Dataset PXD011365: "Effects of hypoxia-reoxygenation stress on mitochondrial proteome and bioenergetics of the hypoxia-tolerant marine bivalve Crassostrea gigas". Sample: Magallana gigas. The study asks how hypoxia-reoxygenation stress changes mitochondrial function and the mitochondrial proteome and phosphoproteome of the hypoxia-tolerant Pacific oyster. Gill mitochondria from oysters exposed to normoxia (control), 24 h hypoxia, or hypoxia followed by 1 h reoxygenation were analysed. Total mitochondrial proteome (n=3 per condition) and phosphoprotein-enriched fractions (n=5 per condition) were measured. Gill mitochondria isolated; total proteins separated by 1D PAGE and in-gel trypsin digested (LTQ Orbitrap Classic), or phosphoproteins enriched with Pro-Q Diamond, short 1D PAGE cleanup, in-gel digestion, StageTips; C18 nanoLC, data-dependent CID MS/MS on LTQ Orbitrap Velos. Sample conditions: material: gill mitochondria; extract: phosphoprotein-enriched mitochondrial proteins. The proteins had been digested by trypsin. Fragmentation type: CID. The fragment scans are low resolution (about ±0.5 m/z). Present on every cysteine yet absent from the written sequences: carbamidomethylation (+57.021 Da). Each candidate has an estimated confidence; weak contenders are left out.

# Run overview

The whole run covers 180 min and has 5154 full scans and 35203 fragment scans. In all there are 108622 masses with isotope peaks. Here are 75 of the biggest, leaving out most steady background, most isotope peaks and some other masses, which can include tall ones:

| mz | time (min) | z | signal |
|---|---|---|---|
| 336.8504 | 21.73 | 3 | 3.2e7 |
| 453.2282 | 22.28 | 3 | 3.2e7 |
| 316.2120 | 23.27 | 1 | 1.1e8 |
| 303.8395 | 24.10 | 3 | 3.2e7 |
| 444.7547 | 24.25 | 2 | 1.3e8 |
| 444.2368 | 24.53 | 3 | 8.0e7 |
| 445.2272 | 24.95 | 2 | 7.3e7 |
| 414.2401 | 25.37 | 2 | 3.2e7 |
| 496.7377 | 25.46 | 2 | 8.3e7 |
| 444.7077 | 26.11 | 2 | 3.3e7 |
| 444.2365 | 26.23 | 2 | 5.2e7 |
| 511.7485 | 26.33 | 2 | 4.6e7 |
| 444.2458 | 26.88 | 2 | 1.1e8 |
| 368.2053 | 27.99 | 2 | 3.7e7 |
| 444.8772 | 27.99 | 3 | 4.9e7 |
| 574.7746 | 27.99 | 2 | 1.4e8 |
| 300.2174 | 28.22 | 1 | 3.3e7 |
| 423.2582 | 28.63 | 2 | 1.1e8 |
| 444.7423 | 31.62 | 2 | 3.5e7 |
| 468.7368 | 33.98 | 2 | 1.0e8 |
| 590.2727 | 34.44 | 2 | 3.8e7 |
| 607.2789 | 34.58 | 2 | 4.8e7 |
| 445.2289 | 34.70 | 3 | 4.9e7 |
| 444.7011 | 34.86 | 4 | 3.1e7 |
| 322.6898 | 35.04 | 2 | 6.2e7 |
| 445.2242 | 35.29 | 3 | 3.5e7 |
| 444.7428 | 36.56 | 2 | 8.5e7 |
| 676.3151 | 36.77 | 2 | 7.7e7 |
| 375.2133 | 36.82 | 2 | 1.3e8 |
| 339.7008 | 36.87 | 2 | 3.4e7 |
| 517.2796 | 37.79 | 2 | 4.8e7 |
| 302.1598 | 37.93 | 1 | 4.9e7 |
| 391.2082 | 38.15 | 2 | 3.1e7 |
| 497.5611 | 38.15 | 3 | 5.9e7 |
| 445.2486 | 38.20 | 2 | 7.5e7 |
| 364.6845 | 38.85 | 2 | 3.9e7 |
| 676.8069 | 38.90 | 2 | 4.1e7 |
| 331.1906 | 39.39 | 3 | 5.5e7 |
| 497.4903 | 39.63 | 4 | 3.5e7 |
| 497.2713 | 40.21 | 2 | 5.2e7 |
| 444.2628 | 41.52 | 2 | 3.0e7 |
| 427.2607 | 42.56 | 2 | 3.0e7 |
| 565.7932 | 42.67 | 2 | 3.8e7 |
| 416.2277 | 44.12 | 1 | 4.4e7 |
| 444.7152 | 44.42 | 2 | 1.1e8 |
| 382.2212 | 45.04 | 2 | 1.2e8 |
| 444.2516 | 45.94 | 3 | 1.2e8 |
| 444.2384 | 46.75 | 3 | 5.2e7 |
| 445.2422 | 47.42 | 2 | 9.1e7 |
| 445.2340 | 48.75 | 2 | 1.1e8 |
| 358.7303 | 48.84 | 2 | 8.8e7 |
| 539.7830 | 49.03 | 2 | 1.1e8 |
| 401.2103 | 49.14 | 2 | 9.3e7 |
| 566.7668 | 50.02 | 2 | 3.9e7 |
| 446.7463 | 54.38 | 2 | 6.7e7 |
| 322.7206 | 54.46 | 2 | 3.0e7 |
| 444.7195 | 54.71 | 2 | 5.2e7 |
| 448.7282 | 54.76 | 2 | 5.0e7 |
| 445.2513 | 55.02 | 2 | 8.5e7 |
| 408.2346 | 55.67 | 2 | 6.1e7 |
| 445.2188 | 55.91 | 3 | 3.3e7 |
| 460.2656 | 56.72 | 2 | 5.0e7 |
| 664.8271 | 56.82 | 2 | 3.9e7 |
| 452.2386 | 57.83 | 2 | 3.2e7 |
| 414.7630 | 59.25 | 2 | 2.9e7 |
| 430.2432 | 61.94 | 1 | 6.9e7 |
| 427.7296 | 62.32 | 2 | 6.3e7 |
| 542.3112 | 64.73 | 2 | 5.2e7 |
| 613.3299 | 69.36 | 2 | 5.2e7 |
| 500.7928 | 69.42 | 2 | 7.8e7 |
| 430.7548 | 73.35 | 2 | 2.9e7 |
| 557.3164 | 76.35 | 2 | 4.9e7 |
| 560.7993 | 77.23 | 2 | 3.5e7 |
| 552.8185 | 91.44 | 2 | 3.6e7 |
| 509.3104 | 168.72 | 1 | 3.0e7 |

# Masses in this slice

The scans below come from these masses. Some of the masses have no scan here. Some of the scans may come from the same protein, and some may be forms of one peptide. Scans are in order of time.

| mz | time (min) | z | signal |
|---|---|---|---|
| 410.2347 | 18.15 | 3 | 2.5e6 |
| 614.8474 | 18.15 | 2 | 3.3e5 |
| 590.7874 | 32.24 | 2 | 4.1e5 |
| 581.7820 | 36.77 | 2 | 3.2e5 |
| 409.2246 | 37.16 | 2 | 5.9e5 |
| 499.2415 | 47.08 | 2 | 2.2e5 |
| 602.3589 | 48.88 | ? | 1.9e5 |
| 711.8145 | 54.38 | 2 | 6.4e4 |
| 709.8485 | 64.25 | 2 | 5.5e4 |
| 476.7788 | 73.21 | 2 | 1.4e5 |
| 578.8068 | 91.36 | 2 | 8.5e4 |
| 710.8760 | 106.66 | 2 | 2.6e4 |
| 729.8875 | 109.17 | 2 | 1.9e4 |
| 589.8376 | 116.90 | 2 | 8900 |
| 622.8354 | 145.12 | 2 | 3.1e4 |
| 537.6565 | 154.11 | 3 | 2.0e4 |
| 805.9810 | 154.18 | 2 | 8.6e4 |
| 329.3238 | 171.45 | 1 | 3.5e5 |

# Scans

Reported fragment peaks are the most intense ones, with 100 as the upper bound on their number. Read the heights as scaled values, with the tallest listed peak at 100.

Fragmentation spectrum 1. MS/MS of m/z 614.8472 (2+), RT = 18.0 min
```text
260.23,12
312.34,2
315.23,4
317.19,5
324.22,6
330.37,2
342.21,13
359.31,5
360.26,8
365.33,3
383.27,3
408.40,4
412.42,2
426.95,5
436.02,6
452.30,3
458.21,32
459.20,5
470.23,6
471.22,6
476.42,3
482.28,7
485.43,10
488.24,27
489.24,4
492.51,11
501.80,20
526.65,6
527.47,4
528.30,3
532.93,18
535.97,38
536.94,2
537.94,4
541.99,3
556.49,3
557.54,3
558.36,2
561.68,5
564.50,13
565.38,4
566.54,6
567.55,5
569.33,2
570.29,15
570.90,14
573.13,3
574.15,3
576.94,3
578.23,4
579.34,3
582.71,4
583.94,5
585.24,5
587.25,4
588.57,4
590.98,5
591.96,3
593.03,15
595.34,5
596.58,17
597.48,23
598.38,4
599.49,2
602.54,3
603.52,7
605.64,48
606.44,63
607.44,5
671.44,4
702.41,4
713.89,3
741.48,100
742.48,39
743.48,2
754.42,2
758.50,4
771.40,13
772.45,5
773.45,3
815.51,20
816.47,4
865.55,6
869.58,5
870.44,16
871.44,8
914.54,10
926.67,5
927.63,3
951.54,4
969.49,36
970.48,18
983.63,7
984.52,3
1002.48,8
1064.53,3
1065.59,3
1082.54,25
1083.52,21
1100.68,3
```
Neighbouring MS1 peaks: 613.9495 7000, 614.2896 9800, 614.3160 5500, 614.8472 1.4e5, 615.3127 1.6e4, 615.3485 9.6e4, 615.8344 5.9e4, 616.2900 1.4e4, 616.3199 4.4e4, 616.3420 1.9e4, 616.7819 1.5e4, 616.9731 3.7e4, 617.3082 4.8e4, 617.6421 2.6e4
Peak assignments: 260.23 y(2), 359.31 y(3), 458.21 y(4), 741.48 y(7), 869.58 y(8), 926.67 y(9), 983.63 y(10), 492.51 y(10)(2+), 535.97 y(11)(2+), 564.50 y(12)(2+), 488.24 b(6), 585.24 b(7), 771.40 b(9), 870.44 b(10), 969.49 b(11), 485.43 b(11)(2+), 1082.54 b(12), 569.33 y(5)-H2O, 570.29 y(5)-NH3, 470.23 b(6)-H2O, 471.22 b(6)-NH3, 754.42 b(9)-NH3, 951.54 b(11)-H2O, 1064.53 b(12)-H2O, 342.21 y(3)-NH3 or b(5)-H2O, 605.64 prec-H2O(2+), 459.20 y(4)+i, 489.24 b(6)+i, 742.48 y(7)+i, 772.45 b(9)+i, 871.44 b(10)+i, 927.63 y(9)+i, 970.48 b(11)+i, 984.52 y(10)+i, 1083.52 b(12)+i
Sequences that fit:
1. TGSGGKPGEVVIK: 99%
From: UspA domain-containing protein (A0A8W8M2T9, Magallana gigas)

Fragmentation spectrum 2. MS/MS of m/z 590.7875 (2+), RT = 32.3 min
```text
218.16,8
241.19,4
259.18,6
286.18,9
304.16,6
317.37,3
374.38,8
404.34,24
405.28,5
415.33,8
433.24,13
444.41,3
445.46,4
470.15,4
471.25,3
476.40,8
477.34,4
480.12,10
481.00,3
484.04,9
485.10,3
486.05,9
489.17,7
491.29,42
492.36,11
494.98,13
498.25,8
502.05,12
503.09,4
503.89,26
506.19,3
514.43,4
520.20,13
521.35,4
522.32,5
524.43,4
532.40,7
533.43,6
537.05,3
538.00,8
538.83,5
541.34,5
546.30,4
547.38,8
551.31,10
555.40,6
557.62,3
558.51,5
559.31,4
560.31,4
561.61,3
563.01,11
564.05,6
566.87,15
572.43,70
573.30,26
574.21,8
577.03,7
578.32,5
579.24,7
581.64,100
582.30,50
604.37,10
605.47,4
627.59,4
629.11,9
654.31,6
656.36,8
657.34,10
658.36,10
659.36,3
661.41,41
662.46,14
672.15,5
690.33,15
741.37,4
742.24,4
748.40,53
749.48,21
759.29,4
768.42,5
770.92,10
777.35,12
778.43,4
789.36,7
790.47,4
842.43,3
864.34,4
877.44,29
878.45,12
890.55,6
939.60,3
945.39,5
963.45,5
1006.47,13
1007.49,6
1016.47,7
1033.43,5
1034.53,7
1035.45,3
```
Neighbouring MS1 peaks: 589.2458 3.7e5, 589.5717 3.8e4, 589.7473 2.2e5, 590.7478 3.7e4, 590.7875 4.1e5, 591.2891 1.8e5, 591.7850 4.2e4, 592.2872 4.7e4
Peak assignments: 218.16 y(2), 317.37 y(3), 404.34 y(4), 491.29 y(5), 604.37 y(6), 661.41 y(7), 748.40 y(8), 877.44 y(9), 1006.47 y(10), 503.89 y(10)(2+), 547.38 y(11)(2+), 304.16 b(3), 433.24 b(4), 520.20 b(5), 690.33 b(7), 777.35 b(8), 864.34 b(9), 963.45 b(10), 1034.53 b(11), 286.18 b(3)-H2O, 759.29 b(8)-H2O, 945.39 b(10)-H2O, 1016.47 b(11)-H2O, 581.64 prec-H2O(2+), 492.36 y(5)+i, 521.35 b(5)+i, 605.47 y(6)+i, 662.46 y(7)+i, 749.48 y(8)+i, 778.43 b(8)+i, 878.45 y(9)+i, 1007.49 y(10)+i, 1035.45 b(11)+i
Sequences that fit:
1. SSEESGLSSVAK: 99%
From: MACPF domain-containing protein (A0A8W8IH43, Magallana gigas)

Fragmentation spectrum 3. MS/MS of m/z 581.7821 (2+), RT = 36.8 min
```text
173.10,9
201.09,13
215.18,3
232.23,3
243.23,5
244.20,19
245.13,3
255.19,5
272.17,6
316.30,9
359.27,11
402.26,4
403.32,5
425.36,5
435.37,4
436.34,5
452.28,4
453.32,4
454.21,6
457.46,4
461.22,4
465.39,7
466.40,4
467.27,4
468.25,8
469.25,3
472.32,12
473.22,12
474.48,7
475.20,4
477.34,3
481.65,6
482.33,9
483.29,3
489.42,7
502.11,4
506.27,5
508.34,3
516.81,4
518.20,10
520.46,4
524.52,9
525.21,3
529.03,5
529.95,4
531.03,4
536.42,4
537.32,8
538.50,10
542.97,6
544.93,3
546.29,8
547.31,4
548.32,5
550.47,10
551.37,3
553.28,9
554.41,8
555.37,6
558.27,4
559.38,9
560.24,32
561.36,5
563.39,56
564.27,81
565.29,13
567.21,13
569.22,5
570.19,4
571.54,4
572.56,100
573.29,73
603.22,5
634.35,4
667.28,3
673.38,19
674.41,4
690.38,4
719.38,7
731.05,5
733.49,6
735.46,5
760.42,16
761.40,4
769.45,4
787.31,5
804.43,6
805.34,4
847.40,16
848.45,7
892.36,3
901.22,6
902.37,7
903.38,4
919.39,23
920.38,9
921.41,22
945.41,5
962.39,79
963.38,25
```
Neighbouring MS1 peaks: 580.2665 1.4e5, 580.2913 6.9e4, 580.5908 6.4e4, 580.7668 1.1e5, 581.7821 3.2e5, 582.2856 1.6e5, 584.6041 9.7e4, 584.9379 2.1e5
Peak assignments: 244.20 y(2), 359.27 y(3), 473.22 y(4), 560.24 y(5), 673.38 y(6), 760.42 y(7), 847.40 y(8), 962.39 y(9), 538.50 y(10)(2+), 201.09 b(2), 603.22 b(6), 690.38 b(7), 804.43 b(8), 919.39 b(9), 945.41 y(9)-NH3, 787.31 b(8)-NH3, 902.37 b(9)-NH3, 173.10 a(2), 572.56 prec-H2O(2+), 561.36 y(5)+i, 674.41 y(6)+i, 761.40 y(7)+i, 848.45 y(8)+i, 903.38 b(9)-NH3+i, 920.38 b(9)+i, 963.38 y(9)+i
Sequences that fit:
1. SIDSSLSNDPK: 99%
From: Metalloendopeptidase (A0A8W8NU00, Magallana gigas)

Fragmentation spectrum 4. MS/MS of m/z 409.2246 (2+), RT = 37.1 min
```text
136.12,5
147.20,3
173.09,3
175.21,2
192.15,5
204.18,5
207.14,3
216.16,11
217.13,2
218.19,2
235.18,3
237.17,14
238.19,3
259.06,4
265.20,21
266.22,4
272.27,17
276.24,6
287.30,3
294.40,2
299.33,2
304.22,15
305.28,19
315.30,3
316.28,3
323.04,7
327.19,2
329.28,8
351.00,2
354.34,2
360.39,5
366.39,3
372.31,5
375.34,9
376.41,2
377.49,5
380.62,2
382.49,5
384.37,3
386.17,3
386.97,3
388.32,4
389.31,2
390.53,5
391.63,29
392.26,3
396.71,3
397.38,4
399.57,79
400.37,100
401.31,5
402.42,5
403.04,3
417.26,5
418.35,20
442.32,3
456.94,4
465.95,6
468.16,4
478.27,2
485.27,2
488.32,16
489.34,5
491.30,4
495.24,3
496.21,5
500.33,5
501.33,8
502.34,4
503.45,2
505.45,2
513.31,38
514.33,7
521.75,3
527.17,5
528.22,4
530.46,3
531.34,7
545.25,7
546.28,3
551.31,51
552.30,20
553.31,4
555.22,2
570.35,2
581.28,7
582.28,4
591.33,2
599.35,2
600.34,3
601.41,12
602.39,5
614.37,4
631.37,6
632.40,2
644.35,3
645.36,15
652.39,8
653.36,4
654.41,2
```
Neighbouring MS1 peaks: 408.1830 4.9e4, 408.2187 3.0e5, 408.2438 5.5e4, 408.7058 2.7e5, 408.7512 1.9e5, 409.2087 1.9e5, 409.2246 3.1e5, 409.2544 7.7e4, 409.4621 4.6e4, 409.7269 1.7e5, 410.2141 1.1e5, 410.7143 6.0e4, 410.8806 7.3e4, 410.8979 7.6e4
Peak assignments: 147.20 y(1), 204.18 y(2), 305.28 y(3), 418.35 y(4), 645.36 y(6), 173.09 b(2), 513.31 b(5), 614.37 b(6), 400.37 prec-H2O(2+)
Sequences that fit:
1. GDNLLTGK: 99%
From: MACPF domain-containing protein (A0A8W8IH43, Magallana gigas)

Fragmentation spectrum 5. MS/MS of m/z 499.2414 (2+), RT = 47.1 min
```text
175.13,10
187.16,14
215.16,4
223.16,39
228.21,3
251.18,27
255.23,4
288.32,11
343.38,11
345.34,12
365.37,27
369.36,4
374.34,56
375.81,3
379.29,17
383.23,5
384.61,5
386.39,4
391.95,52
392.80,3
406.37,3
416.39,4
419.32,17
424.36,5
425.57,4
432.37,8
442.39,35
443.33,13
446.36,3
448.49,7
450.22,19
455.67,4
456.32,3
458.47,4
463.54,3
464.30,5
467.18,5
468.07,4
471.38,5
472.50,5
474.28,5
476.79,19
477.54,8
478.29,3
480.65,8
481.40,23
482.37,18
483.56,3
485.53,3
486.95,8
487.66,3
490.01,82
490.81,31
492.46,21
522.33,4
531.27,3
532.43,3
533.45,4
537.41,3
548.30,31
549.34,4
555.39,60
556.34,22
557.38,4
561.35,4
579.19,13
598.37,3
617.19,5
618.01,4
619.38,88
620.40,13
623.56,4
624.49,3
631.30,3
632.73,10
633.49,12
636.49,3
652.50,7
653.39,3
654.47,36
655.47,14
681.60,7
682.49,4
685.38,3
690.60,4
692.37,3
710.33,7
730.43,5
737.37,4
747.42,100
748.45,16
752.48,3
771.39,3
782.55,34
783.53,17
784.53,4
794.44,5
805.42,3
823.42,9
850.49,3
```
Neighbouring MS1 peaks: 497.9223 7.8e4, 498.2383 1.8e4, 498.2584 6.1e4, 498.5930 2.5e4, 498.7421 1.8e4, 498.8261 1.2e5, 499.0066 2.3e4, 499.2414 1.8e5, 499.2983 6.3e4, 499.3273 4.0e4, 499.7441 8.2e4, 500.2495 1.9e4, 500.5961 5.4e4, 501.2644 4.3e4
Peak assignments: 175.13 y(1), 288.32 y(2), 419.32 y(3), 548.30 y(4), 619.38 y(5), 747.42 y(6), 374.34 y(6)(2+), 251.18 b(2), 379.29 b(3), 450.22 b(4), 579.19 b(5), 710.33 b(6), 823.42 b(7), 531.27 y(4)-NH3, 730.43 y(6)-NH3, 365.37 y(6)-H2O(2+), 561.35 b(5)-H2O, 692.37 b(6)-H2O, 805.42 b(7)-H2O, 223.16 a(2), 490.01 prec-H2O(2+), 549.34 y(4)+i, 620.40 y(5)+i, 748.45 y(6)+i
Sequences that fit:
1. SYQAEMLR: 99%
From: MACPF domain-containing protein (A0A8W8IH43, Magallana gigas)

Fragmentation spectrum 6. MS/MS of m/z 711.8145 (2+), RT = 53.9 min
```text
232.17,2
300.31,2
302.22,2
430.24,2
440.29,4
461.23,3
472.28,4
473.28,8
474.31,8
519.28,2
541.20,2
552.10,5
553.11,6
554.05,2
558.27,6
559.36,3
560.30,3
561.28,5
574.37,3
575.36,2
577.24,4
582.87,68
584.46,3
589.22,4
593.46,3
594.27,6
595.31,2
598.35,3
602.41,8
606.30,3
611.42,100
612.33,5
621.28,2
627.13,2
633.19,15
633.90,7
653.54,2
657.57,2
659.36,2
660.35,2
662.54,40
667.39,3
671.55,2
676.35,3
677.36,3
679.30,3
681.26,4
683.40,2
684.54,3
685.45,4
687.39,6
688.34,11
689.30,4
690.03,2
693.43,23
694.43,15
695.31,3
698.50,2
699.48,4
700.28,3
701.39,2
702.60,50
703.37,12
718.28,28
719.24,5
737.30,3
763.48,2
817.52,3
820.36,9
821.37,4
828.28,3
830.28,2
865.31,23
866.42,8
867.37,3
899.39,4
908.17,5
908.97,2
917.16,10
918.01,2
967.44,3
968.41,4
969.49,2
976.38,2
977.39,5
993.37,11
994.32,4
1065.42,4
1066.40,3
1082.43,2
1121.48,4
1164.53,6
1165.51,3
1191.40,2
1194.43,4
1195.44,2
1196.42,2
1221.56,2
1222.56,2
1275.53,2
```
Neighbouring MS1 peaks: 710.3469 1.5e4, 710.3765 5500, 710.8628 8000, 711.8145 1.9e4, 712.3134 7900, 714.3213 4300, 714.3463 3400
Peak assignments: 232.17 y(2), 461.23 y(4), 621.28 y(5), 718.28 y(6), 865.31 y(7), 993.37 y(8), 1121.48 y(9), 302.22 b(3), 430.24 b(4), 558.27 b(5), 1191.40 b(10), 976.38 y(8)-NH3, 541.20 b(5)-NH3, 687.39 b(6)-H2O, 688.34 b(6)-NH3, 702.60 prec-H2O(2+), 689.30 b(6)-NH3+i, 719.24 y(6)+i, 866.42 y(7)+i, 994.32 y(8)+i
Sequences that fit:
1. MAVQQFPCNDGR: 99%
From: MACPF domain-containing protein (A0A8W8IH43, Magallana gigas)

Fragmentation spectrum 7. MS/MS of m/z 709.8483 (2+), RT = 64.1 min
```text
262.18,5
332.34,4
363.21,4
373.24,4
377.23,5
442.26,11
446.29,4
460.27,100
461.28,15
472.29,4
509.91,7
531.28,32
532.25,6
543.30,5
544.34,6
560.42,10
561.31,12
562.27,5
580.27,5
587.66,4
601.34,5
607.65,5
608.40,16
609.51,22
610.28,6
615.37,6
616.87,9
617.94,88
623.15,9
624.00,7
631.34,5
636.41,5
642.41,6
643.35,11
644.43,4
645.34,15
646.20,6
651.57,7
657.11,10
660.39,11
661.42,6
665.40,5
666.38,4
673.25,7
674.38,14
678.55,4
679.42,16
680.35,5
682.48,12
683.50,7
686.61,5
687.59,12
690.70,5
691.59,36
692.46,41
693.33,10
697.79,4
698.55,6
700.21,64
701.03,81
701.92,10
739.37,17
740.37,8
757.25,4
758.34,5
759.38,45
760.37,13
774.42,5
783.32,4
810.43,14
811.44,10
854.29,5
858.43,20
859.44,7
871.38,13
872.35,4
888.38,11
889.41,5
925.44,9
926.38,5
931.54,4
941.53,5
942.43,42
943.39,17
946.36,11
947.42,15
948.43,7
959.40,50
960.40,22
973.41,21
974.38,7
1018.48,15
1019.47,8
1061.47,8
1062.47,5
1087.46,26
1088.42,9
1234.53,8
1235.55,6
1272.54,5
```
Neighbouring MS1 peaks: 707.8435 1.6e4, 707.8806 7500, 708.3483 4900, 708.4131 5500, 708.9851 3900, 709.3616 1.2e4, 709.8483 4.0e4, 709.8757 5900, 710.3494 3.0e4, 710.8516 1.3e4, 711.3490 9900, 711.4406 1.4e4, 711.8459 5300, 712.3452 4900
Peak assignments: 262.18 y(2), 363.21 y(3), 460.27 y(4), 531.28 y(5), 645.34 y(6), 759.38 y(7), 858.43 y(8), 973.41 y(9), 1087.46 y(10), 1234.53 y(11), 617.94 y(11)(2+), 674.38 y(12)(2+), 332.34 b(3), 446.29 b(4), 561.31 b(5), 660.39 b(6), 774.42 b(7), 888.38 b(8), 959.40 b(9), 1272.54 b(12), 442.26 y(4)-H2O, 543.30 b(5)-H2O, 642.41 b(6)-H2O, 643.35 b(6)-NH3, 871.38 b(8)-NH3, 941.53 b(9)-H2O, 942.43 b(9)-NH3, 701.03 prec-H2O(2+), 461.28 y(4)+i, 532.25 y(5)+i, 562.27 b(5)+i, 644.43 b(6)-NH3+i, 646.20 y(6)+i, 661.42 b(6)+i, 760.37 y(7)+i, 859.44 y(8)+i, 872.35 b(8)-NH3+i, 889.41 b(8)+i, 943.39 b(9)-NH3+i, 960.40 b(9)+i, 974.38 y(9)+i, 1088.42 y(10)+i, 1235.55 y(11)+i
Sequences that fit:
1. ALFNDVNNAPTDK: 99%
From: MACPF domain-containing protein (A0A8W8IH43, Magallana gigas)

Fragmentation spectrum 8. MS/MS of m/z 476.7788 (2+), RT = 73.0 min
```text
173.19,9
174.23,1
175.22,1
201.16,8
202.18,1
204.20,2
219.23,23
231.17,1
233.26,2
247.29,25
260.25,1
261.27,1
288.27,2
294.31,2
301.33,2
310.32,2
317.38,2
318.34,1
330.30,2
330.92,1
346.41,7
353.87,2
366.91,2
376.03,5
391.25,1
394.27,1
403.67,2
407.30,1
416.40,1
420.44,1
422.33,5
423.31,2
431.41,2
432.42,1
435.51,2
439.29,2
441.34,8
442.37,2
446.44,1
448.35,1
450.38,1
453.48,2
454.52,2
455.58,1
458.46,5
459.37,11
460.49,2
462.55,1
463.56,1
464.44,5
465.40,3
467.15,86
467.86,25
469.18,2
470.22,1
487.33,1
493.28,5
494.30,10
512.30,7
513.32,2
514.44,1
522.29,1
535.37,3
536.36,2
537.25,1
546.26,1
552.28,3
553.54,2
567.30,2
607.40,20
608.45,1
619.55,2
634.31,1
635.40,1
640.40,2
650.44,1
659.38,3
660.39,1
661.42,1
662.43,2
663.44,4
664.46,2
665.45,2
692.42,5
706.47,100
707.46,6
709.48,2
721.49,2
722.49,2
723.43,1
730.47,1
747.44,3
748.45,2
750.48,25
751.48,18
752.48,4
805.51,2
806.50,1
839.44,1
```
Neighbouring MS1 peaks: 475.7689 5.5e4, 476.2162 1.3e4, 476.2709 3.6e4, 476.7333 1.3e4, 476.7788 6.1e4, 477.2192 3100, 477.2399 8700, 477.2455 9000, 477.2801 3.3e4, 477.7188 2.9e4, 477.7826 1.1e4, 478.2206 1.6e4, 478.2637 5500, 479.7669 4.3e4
Peak assignments: 494.30 y(4), 607.40 y(5), 706.47 y(6), 353.87 y(6)(2+), 247.29 b(2), 346.41 b(3), 459.37 b(4), 441.34 b(4)-H2O, 219.23 a(2), 467.86 prec-H2O(2+), 442.37 b(4)-H2O+i, 460.49 b(4)+i, 608.45 y(5)+i, 707.46 y(6)+i
Sequences that fit:
1. FVVISPYK: 99%
From: VWFA domain-containing protein (A0A8W8JZU7, Magallana gigas)

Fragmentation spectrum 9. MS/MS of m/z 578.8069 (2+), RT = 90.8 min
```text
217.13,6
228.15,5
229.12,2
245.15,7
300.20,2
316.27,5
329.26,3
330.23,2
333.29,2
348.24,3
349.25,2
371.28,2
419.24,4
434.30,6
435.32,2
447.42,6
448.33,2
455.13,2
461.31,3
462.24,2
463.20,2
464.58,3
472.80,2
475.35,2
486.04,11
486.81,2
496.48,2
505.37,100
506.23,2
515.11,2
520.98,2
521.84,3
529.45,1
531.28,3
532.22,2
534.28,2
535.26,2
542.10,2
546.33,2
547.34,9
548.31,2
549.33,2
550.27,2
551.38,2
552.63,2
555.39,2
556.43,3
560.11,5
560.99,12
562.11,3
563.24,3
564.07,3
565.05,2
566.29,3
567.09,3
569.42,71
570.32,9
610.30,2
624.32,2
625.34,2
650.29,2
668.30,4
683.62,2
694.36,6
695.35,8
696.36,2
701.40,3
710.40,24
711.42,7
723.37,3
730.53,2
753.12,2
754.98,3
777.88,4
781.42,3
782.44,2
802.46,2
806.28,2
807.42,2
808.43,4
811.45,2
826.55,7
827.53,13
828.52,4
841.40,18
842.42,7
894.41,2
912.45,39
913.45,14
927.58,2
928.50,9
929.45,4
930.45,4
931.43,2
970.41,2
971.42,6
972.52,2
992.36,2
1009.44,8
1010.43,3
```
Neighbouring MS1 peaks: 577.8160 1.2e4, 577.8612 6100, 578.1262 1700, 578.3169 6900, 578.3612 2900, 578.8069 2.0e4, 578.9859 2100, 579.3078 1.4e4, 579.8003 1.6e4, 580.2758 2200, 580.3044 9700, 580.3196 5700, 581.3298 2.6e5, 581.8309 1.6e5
Peak assignments: 333.29 y(3), 434.30 y(4), 547.34 y(5), 710.40 y(6), 841.40 y(7), 912.45 y(8), 1009.44 y(9), 505.37 y(9)(2+), 245.15 b(2), 723.37 b(6), 217.13 a(2), 419.24 a(4), 695.35 a(6), 569.42 prec-H2O(2+), 435.32 y(4)+i, 548.31 y(5)+i, 711.42 y(6)+i, 842.42 y(7)+i, 913.45 y(8)+i
Sequences that fit:
1. FPAMYLTSVK: 99%
From: MACPF domain-containing protein (A0A8W8IH43, Magallana gigas)

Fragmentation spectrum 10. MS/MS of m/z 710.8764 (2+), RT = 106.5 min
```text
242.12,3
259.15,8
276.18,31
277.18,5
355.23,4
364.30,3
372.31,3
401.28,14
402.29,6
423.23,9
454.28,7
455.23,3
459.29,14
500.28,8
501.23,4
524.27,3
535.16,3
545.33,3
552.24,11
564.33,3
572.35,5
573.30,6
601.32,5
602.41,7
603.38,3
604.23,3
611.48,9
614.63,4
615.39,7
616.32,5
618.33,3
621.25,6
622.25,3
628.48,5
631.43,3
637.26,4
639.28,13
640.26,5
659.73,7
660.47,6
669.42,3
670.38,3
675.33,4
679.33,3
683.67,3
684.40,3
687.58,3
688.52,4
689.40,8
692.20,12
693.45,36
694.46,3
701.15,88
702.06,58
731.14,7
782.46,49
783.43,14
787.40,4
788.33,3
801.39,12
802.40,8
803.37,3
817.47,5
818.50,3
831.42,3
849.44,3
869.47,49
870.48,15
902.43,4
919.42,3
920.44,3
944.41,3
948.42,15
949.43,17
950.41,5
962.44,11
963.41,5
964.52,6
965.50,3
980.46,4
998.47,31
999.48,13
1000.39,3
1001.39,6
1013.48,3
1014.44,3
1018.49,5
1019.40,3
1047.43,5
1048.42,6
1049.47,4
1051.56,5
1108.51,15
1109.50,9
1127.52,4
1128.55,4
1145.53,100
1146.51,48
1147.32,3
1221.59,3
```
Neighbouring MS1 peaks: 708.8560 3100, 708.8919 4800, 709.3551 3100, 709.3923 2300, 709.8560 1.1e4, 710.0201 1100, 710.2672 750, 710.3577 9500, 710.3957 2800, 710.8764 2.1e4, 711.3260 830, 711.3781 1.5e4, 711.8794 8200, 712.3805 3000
Peak assignments: 372.31 y(4), 459.29 y(5), 572.35 y(6), 782.46 y(8), 869.47 y(9), 998.47 y(10), 1145.53 y(11), 276.18 b(2), 423.23 b(3), 552.24 b(4), 639.28 b(5), 849.44 b(7), 962.44 b(8), 355.23 y(4)-NH3, 259.15 b(2)-NH3, 535.16 b(4)-NH3, 621.25 b(5)-H2O, 831.42 b(7)-H2O, 944.41 b(8)-H2O, 524.27 a(4), 640.26 b(5)+i, 783.43 y(8)+i, 870.48 y(9)+i, 963.41 b(8)+i, 999.48 y(10)+i, 1146.51 y(11)+i
Sequences that fit:
1. FQFESPLISAGPK: 99%
From: Metalloendopeptidase (A0A8W8NU00, Magallana gigas)

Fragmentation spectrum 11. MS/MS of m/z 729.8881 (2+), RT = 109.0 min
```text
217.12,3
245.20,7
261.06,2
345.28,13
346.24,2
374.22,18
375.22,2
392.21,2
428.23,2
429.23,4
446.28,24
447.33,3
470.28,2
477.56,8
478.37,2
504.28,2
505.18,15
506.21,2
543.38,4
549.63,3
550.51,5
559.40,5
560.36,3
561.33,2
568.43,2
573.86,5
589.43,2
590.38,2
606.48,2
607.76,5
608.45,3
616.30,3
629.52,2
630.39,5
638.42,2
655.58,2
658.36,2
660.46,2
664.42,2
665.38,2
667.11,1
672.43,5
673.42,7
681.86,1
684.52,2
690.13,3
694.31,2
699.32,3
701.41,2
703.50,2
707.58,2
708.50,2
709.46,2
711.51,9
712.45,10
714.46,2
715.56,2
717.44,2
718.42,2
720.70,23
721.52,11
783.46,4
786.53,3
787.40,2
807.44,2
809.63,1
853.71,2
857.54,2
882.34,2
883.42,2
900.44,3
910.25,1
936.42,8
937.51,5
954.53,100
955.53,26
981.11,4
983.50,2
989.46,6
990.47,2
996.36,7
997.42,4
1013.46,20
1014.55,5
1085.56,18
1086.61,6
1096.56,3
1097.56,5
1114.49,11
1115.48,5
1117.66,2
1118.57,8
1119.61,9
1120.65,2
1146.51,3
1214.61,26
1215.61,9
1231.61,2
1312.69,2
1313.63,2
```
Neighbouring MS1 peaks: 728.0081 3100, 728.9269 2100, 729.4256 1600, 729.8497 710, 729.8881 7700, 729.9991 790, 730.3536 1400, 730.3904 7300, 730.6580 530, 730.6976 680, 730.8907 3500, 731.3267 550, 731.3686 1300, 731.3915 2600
Peak assignments: 345.28 y(3), 446.28 y(4), 559.40 y(5), 672.43 y(6), 786.53 y(7), 857.54 y(8), 954.53 y(9), 1085.56 y(10), 543.38 y(10)(2+), 1214.61 y(11), 607.76 y(11)(2+), 245.20 b(2), 374.22 b(3), 505.18 b(4), 900.44 b(8), 1013.46 b(9), 1114.49 b(10), 428.23 y(4)-H2O, 936.42 y(9)-H2O, 882.34 b(8)-H2O, 883.42 b(8)-NH3, 1096.56 b(10)-H2O, 1097.56 b(10)-NH3, 217.12 a(2), 720.70 prec-H2O(2+), 375.22 b(3)+i, 447.33 y(4)+i, 506.21 b(4)+i, 955.53 y(9)+i, 1014.55 b(9)+i, 1115.48 b(10)+i, 1215.61 y(11)+i
Sequences that fit:
1. LMEMPANLLTPTK: 99%
From: Cytosol aminopeptidase (LAP, B6V946, Magallana gigas)

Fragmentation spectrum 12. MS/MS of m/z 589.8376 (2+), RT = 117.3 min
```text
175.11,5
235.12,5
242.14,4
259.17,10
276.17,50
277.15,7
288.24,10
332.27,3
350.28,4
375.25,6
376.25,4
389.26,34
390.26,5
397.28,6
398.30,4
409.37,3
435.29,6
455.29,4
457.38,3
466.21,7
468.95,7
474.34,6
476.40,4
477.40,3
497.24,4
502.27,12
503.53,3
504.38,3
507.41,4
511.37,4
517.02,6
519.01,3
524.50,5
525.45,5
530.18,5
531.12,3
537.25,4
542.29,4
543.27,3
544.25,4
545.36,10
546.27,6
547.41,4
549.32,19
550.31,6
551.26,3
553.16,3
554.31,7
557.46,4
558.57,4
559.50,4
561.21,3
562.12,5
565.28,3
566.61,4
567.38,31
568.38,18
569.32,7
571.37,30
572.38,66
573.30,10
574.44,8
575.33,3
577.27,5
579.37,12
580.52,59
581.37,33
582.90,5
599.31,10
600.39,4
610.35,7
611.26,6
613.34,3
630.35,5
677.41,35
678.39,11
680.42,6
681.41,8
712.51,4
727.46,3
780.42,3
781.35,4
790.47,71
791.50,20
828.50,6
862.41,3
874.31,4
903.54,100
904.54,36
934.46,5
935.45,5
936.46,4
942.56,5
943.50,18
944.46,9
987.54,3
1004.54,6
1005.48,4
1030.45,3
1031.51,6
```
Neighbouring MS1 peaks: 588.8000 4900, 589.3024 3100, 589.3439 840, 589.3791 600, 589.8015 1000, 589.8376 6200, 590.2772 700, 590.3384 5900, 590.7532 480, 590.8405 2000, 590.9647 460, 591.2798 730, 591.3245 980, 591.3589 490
Peak assignments: 175.11 y(1), 288.24 y(2), 435.29 y(3), 549.32 y(4), 677.41 y(5), 790.47 y(6), 903.54 y(7), 276.17 b(2), 389.26 b(3), 502.27 b(4), 630.35 b(5), 1004.54 b(8), 259.17 b(2)-NH3, 613.34 b(5)-NH3, 727.46 b(6)-NH3, 987.54 b(8)-NH3, 580.52 prec-H2O(2+), 390.26 b(3)+i, 550.31 y(4)+i, 678.39 y(5)+i, 791.50 y(6)+i, 904.54 y(7)+i, 1005.48 b(8)+i
Sequences that fit:
1. FQILQNFIR: 99%
From: MACPF domain-containing protein (A0A8W8IH43, Magallana gigas)

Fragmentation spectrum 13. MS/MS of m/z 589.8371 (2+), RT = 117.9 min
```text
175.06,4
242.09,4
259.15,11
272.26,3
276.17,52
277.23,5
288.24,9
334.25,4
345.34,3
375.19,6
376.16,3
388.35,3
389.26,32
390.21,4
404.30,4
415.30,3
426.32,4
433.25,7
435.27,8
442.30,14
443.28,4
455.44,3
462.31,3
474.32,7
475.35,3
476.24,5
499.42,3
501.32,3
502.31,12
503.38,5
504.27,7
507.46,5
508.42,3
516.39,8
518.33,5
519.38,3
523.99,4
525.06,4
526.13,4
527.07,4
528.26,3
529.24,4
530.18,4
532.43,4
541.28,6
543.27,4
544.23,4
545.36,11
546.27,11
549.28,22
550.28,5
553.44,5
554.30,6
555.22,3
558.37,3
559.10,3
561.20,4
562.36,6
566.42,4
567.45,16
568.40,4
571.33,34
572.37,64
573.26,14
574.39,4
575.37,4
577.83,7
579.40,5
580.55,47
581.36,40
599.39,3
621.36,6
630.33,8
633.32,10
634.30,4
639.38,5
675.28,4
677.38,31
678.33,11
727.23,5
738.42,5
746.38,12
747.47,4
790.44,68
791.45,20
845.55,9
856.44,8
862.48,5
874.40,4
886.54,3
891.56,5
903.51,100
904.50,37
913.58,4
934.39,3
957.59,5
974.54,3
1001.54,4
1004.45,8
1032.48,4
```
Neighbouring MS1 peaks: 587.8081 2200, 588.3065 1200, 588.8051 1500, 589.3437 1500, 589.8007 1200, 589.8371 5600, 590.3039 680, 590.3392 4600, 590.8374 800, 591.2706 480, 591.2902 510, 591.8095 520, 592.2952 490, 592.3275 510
The same precursor as scan 12. The peaks in common include that scan's b(5), y(1), y(2), y(3), y(4), y(5), y(6) and y(7).
Peak assignments: 175.06 y(1), 288.24 y(2), 435.27 y(3), 549.28 y(4), 677.38 y(5), 790.44 y(6), 903.51 y(7), 516.39 y(8)(2+), 276.17 b(2), 389.26 b(3), 502.31 b(4), 630.33 b(5), 891.56 b(7), 886.54 y(7)-NH3, 259.15 b(2)-NH3, 580.55 prec-H2O(2+), 390.21 b(3)+i, 503.38 b(4)+i, 550.28 y(4)+i, 678.33 y(5)+i, 791.45 y(6)+i, 904.50 y(7)+i
Sequences that fit:
1. FQILQNFIR: 99%
From: MACPF domain-containing protein (A0A8W8IH43, Magallana gigas)

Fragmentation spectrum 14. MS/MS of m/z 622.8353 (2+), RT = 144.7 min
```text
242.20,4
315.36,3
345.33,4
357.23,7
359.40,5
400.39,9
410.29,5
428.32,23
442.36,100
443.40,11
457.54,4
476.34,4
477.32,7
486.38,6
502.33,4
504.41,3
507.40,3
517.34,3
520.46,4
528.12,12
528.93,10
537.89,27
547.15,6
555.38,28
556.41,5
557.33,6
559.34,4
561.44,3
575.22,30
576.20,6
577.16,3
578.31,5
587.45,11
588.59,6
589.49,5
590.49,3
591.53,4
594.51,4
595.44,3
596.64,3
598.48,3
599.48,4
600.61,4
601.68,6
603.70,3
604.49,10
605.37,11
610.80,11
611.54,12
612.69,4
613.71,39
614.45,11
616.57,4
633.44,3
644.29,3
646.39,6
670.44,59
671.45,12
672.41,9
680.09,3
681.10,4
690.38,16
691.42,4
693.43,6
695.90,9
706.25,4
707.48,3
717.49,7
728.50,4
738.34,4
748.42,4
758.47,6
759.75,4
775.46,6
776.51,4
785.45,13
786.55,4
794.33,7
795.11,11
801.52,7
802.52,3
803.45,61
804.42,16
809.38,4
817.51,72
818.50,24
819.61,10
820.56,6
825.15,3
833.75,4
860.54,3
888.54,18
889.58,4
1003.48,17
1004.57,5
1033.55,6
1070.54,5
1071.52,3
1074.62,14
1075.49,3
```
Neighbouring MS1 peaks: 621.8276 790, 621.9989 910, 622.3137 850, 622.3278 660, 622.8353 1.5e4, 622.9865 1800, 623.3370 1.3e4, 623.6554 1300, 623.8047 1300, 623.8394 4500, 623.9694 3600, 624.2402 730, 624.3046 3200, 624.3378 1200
Peak assignments: 345.33 y(3), 442.36 y(4), 555.38 y(5), 670.44 y(6), 817.51 y(7), 888.54 y(8), 1003.48 y(9), 1074.62 y(10), 537.89 y(10)(2+), 242.20 b(3), 357.23 b(4), 428.32 b(5), 575.22 b(6), 690.38 b(7), 803.45 b(8), 1070.54 b(11), 410.29 b(5)-H2O, 557.33 b(6)-H2O, 785.45 b(8)-H2O, 400.39 y(7)-H2O(2+) or a(5), 613.71 prec-H2O(2+), 443.40 y(4)+i, 556.41 y(5)+i, 576.20 b(6)+i, 671.45 y(6)+i, 691.42 b(7)+i, 786.55 b(8)-H2O+i, 804.42 b(8)+i, 818.50 y(7)+i, 889.58 y(8)+i, 1004.57 y(9)+i, 1071.52 b(11)+i, 1075.49 y(10)+i
Sequences that fit:
1. GIADAFDLPGLR: 99%
From: Extended synaptotagmin-2 (A0A8W8NU13, Magallana gigas)

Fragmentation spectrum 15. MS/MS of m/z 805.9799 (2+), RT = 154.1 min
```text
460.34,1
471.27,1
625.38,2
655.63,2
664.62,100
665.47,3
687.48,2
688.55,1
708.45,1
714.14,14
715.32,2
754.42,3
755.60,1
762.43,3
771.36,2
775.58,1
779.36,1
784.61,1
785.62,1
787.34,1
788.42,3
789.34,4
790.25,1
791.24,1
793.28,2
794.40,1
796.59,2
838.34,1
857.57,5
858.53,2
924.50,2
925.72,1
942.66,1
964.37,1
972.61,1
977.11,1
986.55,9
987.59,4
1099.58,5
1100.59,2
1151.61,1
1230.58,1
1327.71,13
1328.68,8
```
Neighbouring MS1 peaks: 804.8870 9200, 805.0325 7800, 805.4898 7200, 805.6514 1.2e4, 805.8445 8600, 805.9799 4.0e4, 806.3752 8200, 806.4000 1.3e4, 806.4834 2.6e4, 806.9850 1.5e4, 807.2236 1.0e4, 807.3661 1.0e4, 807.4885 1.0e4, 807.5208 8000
Peak assignments: 460.34 y(4), 687.48 y(6), 857.57 y(8), 986.55 y(9), 1099.58 y(10), 1327.71 y(12), 664.62 y(12)(2+), 714.14 y(13)(2+), 625.38 b(6), 754.42 b(7), 688.55 y(6)+i, 755.60 b(7)+i, 858.53 y(8)+i, 987.59 y(9)+i, 1100.59 y(10)+i, 1328.68 y(12)+i
Sequences that fit:
1. IAVPMIEGLNLSLLK: 99%
From: Extended synaptotagmin-2 (A0A8W8NU13, Magallana gigas)

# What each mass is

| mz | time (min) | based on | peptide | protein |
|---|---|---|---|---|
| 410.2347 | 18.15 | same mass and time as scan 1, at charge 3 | TGSGGKPGEVVIK | UspA domain-containing protein (A0A8W8M2T9) |
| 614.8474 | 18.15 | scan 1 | TGSGGKPGEVVIK | UspA domain-containing protein (A0A8W8M2T9) |
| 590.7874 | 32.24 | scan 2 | SSEESGLSSVAK | MACPF domain-containing protein (A0A8W8IH43) |
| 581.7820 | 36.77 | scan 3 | SIDSSLSNDPK | Metalloendopeptidase (A0A8W8NU00) |
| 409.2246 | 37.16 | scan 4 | GDNLLTGK | MACPF domain-containing protein (A0A8W8IH43) |
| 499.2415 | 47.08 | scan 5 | SYQAEMLR | MACPF domain-containing protein (A0A8W8IH43) |
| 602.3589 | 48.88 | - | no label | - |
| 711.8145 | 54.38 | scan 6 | MAVQQFPCNDGR | MACPF domain-containing protein (A0A8W8IH43) |
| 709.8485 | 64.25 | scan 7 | ALFNDVNNAPTDK | MACPF domain-containing protein (A0A8W8IH43) |
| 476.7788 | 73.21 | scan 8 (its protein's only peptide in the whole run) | FVVISPYK | VWFA domain-containing protein (A0A8W8JZU7) (rests on one peptide) |
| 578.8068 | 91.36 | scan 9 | FPAMYLTSVK | MACPF domain-containing protein (A0A8W8IH43) |
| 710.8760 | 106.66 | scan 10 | FQFESPLISAGPK | Metalloendopeptidase (A0A8W8NU00) |
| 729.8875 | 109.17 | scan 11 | LMEMPANLLTPTK | LAP |
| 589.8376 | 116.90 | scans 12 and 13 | FQILQNFIR | MACPF domain-containing protein (A0A8W8IH43) |
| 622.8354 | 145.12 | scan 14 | GIADAFDLPGLR | Extended synaptotagmin-2 (A0A8W8NU13) |
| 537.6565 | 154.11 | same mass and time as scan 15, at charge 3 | IAVPMIEGLNLSLLK | Extended synaptotagmin-2 (A0A8W8NU13) |
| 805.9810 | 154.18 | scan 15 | IAVPMIEGLNLSLLK | Extended synaptotagmin-2 (A0A8W8NU13) |
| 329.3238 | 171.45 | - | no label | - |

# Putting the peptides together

- Scans 2, 4, 5, 6, 7, 9, 12 and 13: 7 peptides of MACPF domain-containing protein (A0A8W8IH43, Magallana gigas). These scans cover residues 508-528, 772-779, 790-798, 812-821, 976-987 and 997-1008 of its 1091 residues.
- Scans 3 and 10: 2 peptides of Metalloendopeptidase (A0A8W8NU00, Magallana gigas). These scans cover residues 137-147 and 595-607 of its 1295 residues.
- Scans 14 and 15: 2 peptides of Extended synaptotagmin-2 (A0A8W8NU13, Magallana gigas). These scans cover residues 239-250 and 271-285 of its 822 residues.